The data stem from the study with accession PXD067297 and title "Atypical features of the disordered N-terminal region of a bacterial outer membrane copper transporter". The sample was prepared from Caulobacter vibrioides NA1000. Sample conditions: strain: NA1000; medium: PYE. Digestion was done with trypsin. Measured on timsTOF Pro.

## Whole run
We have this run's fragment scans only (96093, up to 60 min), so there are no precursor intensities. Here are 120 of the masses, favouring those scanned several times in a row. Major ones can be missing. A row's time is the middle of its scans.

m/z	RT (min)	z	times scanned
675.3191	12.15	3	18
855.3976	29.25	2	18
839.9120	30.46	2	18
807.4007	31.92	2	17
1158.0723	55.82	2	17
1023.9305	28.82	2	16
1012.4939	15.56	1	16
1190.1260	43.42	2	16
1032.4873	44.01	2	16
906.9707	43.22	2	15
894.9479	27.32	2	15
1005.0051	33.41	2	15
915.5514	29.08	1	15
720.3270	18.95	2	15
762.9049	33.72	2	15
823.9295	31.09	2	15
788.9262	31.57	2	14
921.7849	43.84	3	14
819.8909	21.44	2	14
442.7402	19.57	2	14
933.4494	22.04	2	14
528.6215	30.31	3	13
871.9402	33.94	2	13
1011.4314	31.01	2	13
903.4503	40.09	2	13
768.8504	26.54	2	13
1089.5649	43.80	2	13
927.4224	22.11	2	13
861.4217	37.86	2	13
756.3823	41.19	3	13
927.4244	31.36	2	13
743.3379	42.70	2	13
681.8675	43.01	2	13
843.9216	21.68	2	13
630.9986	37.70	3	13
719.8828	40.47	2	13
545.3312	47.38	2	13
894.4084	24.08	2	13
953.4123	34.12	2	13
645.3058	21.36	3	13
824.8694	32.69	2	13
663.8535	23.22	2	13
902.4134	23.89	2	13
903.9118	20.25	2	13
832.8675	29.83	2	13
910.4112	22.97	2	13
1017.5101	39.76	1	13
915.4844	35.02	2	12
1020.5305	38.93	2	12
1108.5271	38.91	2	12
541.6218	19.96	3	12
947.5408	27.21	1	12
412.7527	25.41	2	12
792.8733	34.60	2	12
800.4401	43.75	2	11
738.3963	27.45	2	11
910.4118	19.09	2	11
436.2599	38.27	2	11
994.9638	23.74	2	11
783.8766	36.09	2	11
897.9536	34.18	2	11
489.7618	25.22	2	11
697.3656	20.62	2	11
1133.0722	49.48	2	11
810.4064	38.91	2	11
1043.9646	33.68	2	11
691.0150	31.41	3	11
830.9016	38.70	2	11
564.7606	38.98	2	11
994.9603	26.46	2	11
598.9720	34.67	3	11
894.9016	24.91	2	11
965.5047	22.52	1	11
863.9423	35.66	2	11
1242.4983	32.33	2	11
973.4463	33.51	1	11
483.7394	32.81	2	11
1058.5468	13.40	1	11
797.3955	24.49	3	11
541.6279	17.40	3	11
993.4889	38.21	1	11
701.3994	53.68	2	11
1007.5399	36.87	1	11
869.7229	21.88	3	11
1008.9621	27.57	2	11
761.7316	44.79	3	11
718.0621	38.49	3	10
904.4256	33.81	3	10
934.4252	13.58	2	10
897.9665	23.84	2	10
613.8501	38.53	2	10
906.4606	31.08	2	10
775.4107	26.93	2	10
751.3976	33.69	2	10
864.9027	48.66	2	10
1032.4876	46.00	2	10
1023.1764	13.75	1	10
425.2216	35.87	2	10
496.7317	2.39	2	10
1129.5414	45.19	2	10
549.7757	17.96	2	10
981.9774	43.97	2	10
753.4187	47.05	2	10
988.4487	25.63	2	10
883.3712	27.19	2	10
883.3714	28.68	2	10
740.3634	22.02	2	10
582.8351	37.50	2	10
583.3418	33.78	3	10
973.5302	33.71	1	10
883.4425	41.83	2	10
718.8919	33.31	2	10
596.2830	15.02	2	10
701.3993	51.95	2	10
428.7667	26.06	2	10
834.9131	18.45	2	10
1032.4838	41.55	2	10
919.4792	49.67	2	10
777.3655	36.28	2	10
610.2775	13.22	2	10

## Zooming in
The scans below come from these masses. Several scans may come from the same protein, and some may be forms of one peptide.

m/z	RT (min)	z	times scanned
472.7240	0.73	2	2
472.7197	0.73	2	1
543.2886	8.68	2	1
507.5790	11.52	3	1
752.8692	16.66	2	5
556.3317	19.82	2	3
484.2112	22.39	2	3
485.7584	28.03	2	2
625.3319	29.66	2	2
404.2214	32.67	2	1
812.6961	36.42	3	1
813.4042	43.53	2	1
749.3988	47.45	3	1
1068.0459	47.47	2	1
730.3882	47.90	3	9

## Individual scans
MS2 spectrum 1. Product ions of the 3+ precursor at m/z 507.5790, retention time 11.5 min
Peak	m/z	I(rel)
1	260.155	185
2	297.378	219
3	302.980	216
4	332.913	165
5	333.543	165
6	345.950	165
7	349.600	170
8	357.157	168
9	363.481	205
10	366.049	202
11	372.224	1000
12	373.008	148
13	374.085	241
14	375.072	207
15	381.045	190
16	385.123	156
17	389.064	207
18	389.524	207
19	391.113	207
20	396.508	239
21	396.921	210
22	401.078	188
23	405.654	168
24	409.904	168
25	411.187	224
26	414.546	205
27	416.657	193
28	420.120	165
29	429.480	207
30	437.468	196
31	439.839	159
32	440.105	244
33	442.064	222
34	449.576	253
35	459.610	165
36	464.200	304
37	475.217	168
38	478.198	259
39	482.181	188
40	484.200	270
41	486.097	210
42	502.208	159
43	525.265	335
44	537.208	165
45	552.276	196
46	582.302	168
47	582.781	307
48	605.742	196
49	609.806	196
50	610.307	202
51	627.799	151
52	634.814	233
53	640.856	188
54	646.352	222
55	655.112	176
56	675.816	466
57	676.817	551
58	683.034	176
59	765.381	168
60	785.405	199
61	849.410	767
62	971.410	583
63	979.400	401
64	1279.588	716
Call: AVADDTVSM[+15.9949]KDPQK
ID confidence: fairly high
From: Ubiquinol-cytochrome c reductase iron-sulfur subunit (CCNA_00505, A0A0H3C5K1)
Peak identities: 372.224 -> y3 +PQK; 849.410 -> y7; 525.265 -> y9^2 +TV; 582.781 -> y10^2 +D; 1279.588 -> y11 +D; 675.816 -> y12^2 +A; 478.198 -> SM[+15.9949]KD internal

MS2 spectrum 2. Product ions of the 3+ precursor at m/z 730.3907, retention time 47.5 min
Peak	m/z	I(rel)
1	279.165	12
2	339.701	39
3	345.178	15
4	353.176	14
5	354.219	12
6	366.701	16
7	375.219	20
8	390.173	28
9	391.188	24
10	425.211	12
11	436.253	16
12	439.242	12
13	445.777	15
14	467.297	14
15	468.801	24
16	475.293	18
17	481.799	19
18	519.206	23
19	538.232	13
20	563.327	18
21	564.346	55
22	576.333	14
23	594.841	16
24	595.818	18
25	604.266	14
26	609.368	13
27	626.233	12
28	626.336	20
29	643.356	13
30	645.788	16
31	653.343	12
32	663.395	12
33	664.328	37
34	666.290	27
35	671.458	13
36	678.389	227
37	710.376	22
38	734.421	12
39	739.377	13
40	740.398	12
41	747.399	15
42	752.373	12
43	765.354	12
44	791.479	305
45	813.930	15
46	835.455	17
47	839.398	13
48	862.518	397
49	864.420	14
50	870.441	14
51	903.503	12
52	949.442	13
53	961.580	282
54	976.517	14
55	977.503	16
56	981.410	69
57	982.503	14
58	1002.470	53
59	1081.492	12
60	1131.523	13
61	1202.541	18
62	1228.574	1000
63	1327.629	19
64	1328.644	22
Call: KGPAPLNLAVPEYEFLSDTK
ID confidence: high
From: Ubiquinol-cytochrome c reductase iron-sulfur subunit (CCNA_00505, A0A0H3C5K1)
Peak identities: 710.376 -> y6; 839.398 -> y7 +E; 1002.470 -> y8 +Y; 1131.523 -> y9 +E; 1228.574 -> y10 +P; 1327.629 -> y11 +V; 664.328 -> y11^2; 354.219 -> b4; 564.346 -> b6 +PL; 678.389 -> b7 +N; 339.701 -> b7^2; 791.479 -> b8 +L; 862.518 -> b9 +A; 961.580 -> b10 +V; 740.398 -> b14^2; 813.930 -> b15^2 +F; 345.178 -> y3-H2O; 519.206 -> PEYE internal

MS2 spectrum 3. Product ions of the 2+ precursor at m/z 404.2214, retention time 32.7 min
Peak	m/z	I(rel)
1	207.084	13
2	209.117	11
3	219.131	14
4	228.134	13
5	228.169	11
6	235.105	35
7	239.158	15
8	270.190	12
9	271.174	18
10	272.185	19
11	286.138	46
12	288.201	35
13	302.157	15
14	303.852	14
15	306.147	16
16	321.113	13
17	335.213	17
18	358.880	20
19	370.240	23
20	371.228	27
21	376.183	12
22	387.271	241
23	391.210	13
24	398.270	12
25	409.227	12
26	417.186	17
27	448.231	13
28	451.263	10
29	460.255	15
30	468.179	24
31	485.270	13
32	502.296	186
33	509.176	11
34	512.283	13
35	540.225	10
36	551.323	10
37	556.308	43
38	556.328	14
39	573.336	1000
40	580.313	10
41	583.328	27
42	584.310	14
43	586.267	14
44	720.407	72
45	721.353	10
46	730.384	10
Call: SFADVLR
ID confidence: high
From: Homoserine dehydrogenase (CCNA_01447, A0A0H3C7Y3)
Peak identities: 288.201 -> y2 +LR; 387.271 -> y3 +V; 502.296 -> y4 +D; 573.336 -> y5 +A; 720.407 -> y6 +F; 235.105 -> b2 +SF; 306.147 -> b3 +A; 270.190 -> y2-H2O; 271.174 -> y2-NH3; 370.240 -> y3-NH3; 485.270 -> y4-NH3; 556.308 -> y5-NH3; 286.138 -> ADV internal

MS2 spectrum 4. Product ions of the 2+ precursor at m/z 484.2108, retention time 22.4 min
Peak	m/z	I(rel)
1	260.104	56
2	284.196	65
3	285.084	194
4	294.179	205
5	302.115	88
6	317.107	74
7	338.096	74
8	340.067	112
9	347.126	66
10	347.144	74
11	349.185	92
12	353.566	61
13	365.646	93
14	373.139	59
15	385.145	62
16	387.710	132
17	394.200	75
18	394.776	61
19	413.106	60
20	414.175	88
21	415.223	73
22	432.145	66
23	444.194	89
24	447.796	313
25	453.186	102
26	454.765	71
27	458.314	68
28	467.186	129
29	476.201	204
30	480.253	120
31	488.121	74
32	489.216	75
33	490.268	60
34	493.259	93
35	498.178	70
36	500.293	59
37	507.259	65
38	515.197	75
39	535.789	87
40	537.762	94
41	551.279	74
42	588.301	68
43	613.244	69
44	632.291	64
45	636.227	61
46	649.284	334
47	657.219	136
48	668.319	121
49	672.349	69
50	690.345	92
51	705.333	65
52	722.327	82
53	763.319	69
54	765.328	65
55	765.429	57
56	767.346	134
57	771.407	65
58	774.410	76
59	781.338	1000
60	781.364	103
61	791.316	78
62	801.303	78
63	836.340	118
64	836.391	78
Call: WDQEDFK
ID confidence: fairly high
From: Spermidine/putrescine import ATP-binding protein PotA (potA, A0A0H3CCT0)
Peak identities: 294.179 -> y2 +FK; 781.338 -> y6; 302.115 -> b2 +WD; 649.284 -> y5-NH3; 763.319 -> y6-H2O; 657.219 -> b5-NH3

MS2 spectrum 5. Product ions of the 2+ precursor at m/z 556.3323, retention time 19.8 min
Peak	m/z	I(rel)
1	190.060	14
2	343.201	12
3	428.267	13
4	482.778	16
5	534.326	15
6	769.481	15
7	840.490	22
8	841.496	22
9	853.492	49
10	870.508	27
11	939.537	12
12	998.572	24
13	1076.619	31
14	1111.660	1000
Call: LQTVLERPR
ID confidence: fairly high
From: Homoserine dehydrogenase (CCNA_01447, A0A0H3C7Y3)
Peak identities: 428.267 -> y3 +RPR; 769.481 -> y6 +VLE; 870.508 -> y7 +T; 998.572 -> y8 +Q; 343.201 -> b3 +LQT; 840.490 -> b7; 853.492 -> y7-NH3; 1111.660 -> prec; 841.496 -> b7+i

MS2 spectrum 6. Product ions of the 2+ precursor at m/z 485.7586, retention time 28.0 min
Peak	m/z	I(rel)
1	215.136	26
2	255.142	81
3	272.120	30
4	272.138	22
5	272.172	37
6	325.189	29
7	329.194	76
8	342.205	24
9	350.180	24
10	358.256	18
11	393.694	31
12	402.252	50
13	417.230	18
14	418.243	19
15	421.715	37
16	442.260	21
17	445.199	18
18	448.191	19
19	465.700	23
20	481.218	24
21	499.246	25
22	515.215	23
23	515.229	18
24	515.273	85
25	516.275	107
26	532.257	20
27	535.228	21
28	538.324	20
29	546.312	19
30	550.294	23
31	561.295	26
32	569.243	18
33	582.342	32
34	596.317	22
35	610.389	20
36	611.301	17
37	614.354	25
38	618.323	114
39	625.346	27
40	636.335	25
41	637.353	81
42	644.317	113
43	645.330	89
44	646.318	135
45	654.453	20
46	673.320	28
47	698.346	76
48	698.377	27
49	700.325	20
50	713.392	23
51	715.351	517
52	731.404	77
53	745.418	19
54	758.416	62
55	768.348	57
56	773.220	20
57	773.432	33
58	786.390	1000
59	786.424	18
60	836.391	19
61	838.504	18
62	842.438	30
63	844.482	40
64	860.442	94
Call: ALAAEWGPR
ID confidence: high
From: D-xylose 1-dehydrogenase (CCNA_01345, A0A0H3C943)
Peak identities: 272.172 -> y2 +PR; 329.194 -> y3 +G; 515.273 -> y4 +W; 644.317 -> y5 +E; 715.351 -> y6 +A; 786.390 -> y7 +A; 393.694 -> y7^2

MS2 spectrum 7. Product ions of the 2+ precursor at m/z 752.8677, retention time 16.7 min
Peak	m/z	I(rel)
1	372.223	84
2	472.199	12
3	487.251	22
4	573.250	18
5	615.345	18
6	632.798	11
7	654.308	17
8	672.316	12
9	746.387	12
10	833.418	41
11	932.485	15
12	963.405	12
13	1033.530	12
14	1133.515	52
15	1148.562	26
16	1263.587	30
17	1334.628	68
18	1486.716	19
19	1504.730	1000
Relative to scan 1, this peptide measures about 15.99 Da lighter. The peaks in common include scan 1's y3. Shifted by that mass: that scan's y7 to 833.418, y11 to 1263.587.
Call: AVADDTVSMKDPQK
ID confidence: high
From: Ubiquinol-cytochrome c reductase iron-sulfur subunit (CCNA_00505, A0A0H3C5K1)
Peak identities: 372.223 -> y3 +PQK; 487.251 -> y4 +D; 615.345 -> y5 +K; 746.387 -> y6 +M; 833.418 -> y7 +S; 932.485 -> y8 +V; 1033.530 -> y9 +T; 1148.562 -> y10 +D; 1263.587 -> y11 +D; 1334.628 -> y12 +A; 472.199 -> b5; 573.250 -> b6 +T; 672.316 -> b7 +V; 1133.515 -> b11; 654.308 -> b7-H2O; 1504.730 -> prec

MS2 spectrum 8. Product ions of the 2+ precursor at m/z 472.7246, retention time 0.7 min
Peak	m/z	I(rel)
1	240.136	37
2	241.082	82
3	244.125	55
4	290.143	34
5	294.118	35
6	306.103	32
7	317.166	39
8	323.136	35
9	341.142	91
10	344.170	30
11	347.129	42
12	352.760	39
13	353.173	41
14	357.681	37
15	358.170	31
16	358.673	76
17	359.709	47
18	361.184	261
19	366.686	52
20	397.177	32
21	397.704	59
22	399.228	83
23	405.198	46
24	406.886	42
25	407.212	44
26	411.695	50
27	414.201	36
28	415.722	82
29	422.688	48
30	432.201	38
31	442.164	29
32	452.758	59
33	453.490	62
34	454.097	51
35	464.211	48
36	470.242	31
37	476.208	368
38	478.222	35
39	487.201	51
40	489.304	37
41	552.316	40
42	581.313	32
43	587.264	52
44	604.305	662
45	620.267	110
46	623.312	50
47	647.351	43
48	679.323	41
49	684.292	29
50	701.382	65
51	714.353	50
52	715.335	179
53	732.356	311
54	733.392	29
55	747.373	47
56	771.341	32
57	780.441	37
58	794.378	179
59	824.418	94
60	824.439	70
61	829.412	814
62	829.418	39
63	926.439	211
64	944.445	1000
Call: DPQKDADR
ID confidence: high
From: Ubiquinol-cytochrome c reductase iron-sulfur subunit (CCNA_00505, A0A0H3C5K1)
Peak identities: 290.143 -> y2 +DR; 361.184 -> y3 +A; 476.208 -> y4 +D; 604.305 -> y5 +K; 732.356 -> y6 +Q; 366.686 -> y6^2; 829.418 -> y7 +P; 341.142 -> b3 +DPQ; 714.353 -> y6-H2O; 715.335 -> y6-NH3; 357.681 -> y6-H2O^2; 358.170 -> y6-NH3^2; 323.136 -> b3-H2O; 464.211 -> prec-NH3^2; 944.445 -> prec

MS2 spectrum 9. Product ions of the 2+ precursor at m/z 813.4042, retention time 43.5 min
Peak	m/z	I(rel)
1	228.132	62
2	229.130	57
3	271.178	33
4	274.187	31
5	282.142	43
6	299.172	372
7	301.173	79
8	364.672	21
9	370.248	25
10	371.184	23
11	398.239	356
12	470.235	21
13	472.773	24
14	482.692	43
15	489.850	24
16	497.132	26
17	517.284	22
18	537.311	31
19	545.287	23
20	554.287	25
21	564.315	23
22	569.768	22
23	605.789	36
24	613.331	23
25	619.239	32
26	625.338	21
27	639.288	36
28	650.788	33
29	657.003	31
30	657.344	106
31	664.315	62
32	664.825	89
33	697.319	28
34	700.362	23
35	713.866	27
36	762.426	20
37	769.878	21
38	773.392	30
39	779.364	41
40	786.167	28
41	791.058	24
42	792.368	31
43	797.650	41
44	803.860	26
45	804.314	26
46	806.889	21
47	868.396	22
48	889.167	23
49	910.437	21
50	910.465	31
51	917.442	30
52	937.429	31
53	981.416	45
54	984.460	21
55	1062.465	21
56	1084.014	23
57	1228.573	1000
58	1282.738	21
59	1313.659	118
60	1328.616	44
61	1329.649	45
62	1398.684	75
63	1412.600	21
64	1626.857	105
Call: none found

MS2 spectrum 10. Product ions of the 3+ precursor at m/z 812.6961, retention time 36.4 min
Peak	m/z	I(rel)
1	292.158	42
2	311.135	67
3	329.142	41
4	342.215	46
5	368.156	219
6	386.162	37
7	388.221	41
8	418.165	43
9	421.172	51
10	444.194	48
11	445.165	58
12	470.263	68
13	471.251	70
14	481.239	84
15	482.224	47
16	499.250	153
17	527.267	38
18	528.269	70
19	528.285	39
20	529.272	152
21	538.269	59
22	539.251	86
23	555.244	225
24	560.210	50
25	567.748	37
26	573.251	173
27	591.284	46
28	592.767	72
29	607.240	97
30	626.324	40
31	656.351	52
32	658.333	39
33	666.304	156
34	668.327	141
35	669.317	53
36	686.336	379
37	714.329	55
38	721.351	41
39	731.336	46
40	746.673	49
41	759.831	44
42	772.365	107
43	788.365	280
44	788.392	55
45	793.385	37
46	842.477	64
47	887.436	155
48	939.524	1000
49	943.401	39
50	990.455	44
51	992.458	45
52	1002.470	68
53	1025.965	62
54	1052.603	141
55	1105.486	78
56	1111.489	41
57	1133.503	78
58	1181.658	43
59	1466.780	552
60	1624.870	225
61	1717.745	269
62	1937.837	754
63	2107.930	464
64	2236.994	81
Call: EAQGLGYAEADPTMDVGGFDAGHK
ID confidence: high
From: Homoserine dehydrogenase (CCNA_01447, A0A0H3C7Y3)
Peak identities: 527.267 -> y5; 731.336 -> y7 +GF; 788.365 -> y8 +G; 887.436 -> y9 +V; 1002.470 -> y10 +D; 1133.503 -> y11 +M; 666.304 -> y13^2 +PT; 1717.745 -> y17; 1937.837 -> y19 +GY; 1025.965 -> y20^2 +L; 2107.930 -> y21 +G; 329.142 -> b3 +EAQ; 386.162 -> b4 +G; 499.250 -> b5 +L; 990.455 -> b10; 1105.486 -> b11 +D; 714.329 -> y7-NH3; 311.135 -> b3-H2O; 368.156 -> b4-H2O; 481.239 -> b5-H2O; 482.224 -> b5-NH3; 538.269 -> b6-H2O; 539.251 -> b6-NH3; 772.365 -> b8-H2O; 421.172 -> GYAE internal
Probable second peptide in the scan: SAPSTEIPPSIEIAGR, 2+, precursor 812.92. Ions: 573.251 -> b6; 686.336 -> b7; 842.477 -> y8; 939.524 -> y9; 1052.603 -> y10; 1181.658 -> y11; 1466.780 -> y14

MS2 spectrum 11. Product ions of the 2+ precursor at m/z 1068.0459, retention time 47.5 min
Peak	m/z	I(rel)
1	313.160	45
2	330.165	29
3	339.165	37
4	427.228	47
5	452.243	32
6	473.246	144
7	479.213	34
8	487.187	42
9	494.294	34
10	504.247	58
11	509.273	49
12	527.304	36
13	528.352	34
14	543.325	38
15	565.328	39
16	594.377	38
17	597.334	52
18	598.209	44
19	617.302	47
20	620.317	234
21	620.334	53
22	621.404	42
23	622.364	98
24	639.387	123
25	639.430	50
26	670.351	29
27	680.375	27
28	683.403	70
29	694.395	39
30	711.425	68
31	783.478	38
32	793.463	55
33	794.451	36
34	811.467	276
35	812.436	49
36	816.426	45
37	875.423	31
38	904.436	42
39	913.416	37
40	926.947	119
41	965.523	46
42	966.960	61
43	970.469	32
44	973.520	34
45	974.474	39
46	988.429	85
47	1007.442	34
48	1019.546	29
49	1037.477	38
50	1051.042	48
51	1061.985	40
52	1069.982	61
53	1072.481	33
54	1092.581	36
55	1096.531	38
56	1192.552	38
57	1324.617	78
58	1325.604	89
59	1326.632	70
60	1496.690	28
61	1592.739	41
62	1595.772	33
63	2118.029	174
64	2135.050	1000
Call: GLLQQVATPSDLYEFPNSR
ID confidence: fairly high
From: Spermidine/putrescine import ATP-binding protein PotA (potA, A0A0H3CCT0)
Peak identities: 473.246 -> y4; 620.317 -> y5 +F; 1324.617 -> y11; 1496.690 -> y13 +AT; 1595.772 -> y14 +V; 639.387 -> b6; 811.467 -> b8 +AT; 974.474 -> y17-NH3^2; 793.463 -> b8-H2O; 427.228 -> QQVA internal; 479.213 -> SDLY internal

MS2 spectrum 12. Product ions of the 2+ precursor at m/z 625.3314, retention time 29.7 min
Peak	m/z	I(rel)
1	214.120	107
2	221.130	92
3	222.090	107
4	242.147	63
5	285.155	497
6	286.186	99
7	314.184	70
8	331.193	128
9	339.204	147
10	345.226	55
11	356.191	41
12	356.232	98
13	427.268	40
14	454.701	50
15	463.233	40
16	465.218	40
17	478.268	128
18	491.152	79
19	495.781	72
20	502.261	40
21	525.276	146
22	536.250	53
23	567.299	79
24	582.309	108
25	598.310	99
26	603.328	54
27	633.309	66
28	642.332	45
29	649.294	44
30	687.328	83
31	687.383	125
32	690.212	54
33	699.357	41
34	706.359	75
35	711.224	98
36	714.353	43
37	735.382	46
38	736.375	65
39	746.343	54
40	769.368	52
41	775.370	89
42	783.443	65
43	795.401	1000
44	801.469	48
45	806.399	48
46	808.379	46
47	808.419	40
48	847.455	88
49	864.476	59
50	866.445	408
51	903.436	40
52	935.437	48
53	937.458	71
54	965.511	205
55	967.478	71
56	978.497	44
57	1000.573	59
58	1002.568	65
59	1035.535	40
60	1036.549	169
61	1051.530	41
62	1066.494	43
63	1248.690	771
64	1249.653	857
Call: VNAVAPGYFPSK
ID confidence: high
From: D-xylose 1-dehydrogenase (CCNA_01345, A0A0H3C943)
Peak identities: 331.193 -> y3 +PSK; 478.268 -> y4 +F; 795.401 -> y7 +PGY; 866.445 -> y8 +A; 965.511 -> y9 +V; 1036.549 -> y10 +A; 214.120 -> b2 +VN; 285.155 -> b3 +A; 1249.653 -> prec; 339.204 -> AVAP internal; 356.191 -> NAVA internal

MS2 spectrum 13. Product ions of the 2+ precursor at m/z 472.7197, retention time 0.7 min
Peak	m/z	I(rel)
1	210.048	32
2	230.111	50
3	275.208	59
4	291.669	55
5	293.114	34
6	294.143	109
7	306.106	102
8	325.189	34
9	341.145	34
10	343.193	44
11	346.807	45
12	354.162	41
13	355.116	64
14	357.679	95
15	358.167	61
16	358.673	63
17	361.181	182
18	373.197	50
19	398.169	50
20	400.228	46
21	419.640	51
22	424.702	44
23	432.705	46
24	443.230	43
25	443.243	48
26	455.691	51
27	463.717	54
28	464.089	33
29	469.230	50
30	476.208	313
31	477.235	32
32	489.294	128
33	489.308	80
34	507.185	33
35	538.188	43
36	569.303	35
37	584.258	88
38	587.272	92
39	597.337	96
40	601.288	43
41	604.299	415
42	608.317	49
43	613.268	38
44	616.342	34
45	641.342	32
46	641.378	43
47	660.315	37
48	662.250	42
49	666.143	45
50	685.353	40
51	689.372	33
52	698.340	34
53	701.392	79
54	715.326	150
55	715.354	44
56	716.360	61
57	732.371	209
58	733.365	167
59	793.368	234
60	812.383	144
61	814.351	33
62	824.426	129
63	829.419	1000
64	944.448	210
Same precursor as scan 8 and at about the same time. The peaks in common include scan 8's b3, y3, y4, y5, y6 and y7.
Call: DPQKDADR
ID confidence: fairly high
From: Ubiquinol-cytochrome c reductase iron-sulfur subunit (CCNA_00505, A0A0H3C5K1)
Peak identities: 361.181 -> y3 +ADR; 476.208 -> y4 +D; 604.299 -> y5 +K; 732.371 -> y6 +Q; 829.419 -> y7 +P; 341.145 -> b3 +DPQ; 469.230 -> b4 +K; 584.258 -> b5 +D; 587.272 -> y5-NH3; 294.143 -> y5-NH3^2; 715.326 -> y6-NH3; 357.679 -> y6-H2O^2; 358.167 -> y6-NH3^2; 812.383 -> y7-NH3; 463.717 -> prec-H2O^2

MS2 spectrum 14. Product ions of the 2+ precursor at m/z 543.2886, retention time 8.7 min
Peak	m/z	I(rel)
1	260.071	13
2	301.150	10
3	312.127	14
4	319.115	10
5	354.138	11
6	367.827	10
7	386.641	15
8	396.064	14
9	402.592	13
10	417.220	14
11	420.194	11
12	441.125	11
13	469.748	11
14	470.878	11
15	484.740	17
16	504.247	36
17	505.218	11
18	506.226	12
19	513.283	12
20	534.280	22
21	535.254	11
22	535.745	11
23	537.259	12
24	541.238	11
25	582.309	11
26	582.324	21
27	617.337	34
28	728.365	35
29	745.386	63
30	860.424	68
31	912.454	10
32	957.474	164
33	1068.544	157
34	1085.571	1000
Call: KPDQLSGGQR
ID confidence: high
From: Spermidine/putrescine import ATP-binding protein PotA (potA, A0A0H3CCT0)
Peak identities: 417.220 -> y4; 504.247 -> y5 +S; 617.337 -> y6 +L; 745.386 -> y7 +Q; 860.424 -> y8 +D; 957.474 -> y9 +P; 582.324 -> b5; 728.365 -> y7-NH3; 534.280 -> prec-H2O^2; 1085.571 -> prec

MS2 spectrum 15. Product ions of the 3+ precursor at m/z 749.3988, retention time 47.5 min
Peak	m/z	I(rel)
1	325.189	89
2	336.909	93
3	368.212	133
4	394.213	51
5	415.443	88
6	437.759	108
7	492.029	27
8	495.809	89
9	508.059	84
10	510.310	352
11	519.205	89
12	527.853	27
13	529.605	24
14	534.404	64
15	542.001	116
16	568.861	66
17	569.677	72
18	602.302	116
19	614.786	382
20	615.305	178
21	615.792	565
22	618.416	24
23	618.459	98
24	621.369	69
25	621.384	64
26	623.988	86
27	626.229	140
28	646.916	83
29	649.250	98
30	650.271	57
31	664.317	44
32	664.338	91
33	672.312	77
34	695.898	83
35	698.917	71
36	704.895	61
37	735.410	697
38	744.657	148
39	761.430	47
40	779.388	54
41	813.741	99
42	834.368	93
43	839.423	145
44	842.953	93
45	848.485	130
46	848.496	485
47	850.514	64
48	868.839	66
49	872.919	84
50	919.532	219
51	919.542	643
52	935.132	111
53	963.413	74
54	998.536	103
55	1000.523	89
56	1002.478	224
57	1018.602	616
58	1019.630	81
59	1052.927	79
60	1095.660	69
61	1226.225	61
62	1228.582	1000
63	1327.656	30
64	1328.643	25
Call: K[+57.0215]GPAPLNLAVPEYEFLSDTK
ID confidence: very low
Alternatives: [+57.0215]-KGPAPLNLAVPEYEFLSDTK, very low
Too few site-determining ions to place the modification firmly.
From: Ubiquinol-cytochrome c reductase iron-sulfur subunit (CCNA_00505, A0A0H3C5K1), if the peptide is right
Peak identities under the best match: 839.423 -> y7; 1002.478 -> y8 +Y; 1228.582 -> y10 +PE; 614.786 -> y10^2; 1327.656 -> y11 +V; 664.317 -> y11^2; 621.369 -> b6; 735.410 -> b7 +N; 368.212 -> b7^2; 848.496 -> b8 +L; 919.532 -> b9 +A; 1018.602 -> b10 +V; 394.213 -> b4-NH3; 325.189 -> PLN internal; 519.205 -> PEYE internal

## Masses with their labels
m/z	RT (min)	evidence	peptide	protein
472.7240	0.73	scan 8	DPQKDADR	Ubiquinol-cytochrome c reductase iron-sulfur subunit (A0A0H3C5K1)
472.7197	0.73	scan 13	DPQKDADR	Ubiquinol-cytochrome c reductase iron-sulfur subunit (A0A0H3C5K1)
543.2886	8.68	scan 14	KPDQLSGGQR	potA
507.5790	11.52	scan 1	AVADDTVSM[+15.9949]KDPQK	Ubiquinol-cytochrome c reductase iron-sulfur subunit (A0A0H3C5K1)
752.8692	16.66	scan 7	AVADDTVSMKDPQK	Ubiquinol-cytochrome c reductase iron-sulfur subunit (A0A0H3C5K1)
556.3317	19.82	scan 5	LQTVLERPR	Homoserine dehydrogenase (A0A0H3C7Y3)
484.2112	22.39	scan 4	WDQEDFK	potA
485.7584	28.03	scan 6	ALAAEWGPR	D-xylose 1-dehydrogenase (A0A0H3C943)
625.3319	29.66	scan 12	VNAVAPGYFPSK	D-xylose 1-dehydrogenase (A0A0H3C943)
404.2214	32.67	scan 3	SFADVLR	Homoserine dehydrogenase (A0A0H3C7Y3)
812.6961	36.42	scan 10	EAQGLGYAEADPTMDVGGFDAGHK	Homoserine dehydrogenase (A0A0H3C7Y3)
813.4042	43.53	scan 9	not assigned	-
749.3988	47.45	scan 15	K[+57.0215]GPAPLNLAVPEYEFLSDTK (only a guess)	Ubiquinol-cytochrome c reductase iron-sulfur subunit (A0A0H3C5K1), if the peptide is right
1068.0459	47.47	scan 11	GLLQQVATPSDLYEFPNSR	potA
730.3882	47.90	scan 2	KGPAPLNLAVPEYEFLSDTK	Ubiquinol-cytochrome c reductase iron-sulfur subunit (A0A0H3C5K1)

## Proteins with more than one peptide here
- Scans 1, 2, 7, 8 and 13: 3 peptides of Ubiquinol-cytochrome c reductase iron-sulfur subunit (CCNA_00505, A0A0H3C5K1). These scans cover residues 94-111 and 160-179 of its 183 residues. Scan 15 may belong here too.
- Scans 3, 5 and 10: 3 peptides of Homoserine dehydrogenase (CCNA_01447, A0A0H3C7Y3). These scans cover residues 176-206 and 414-422 of its 429 residues.
- Scans 4, 11 and 14: 3 peptides of Spermidine/putrescine import ATP-binding protein PotA (potA, A0A0H3CCT0). These scans cover residues 141-150, 221-239 and 356-362 of its 381 residues.
- Scans 6 and 12: 2 peptides of D-xylose 1-dehydrogenase (CCNA_01345, A0A0H3C943). These scans cover residues 180-188 and 192-203 of its 260 residues.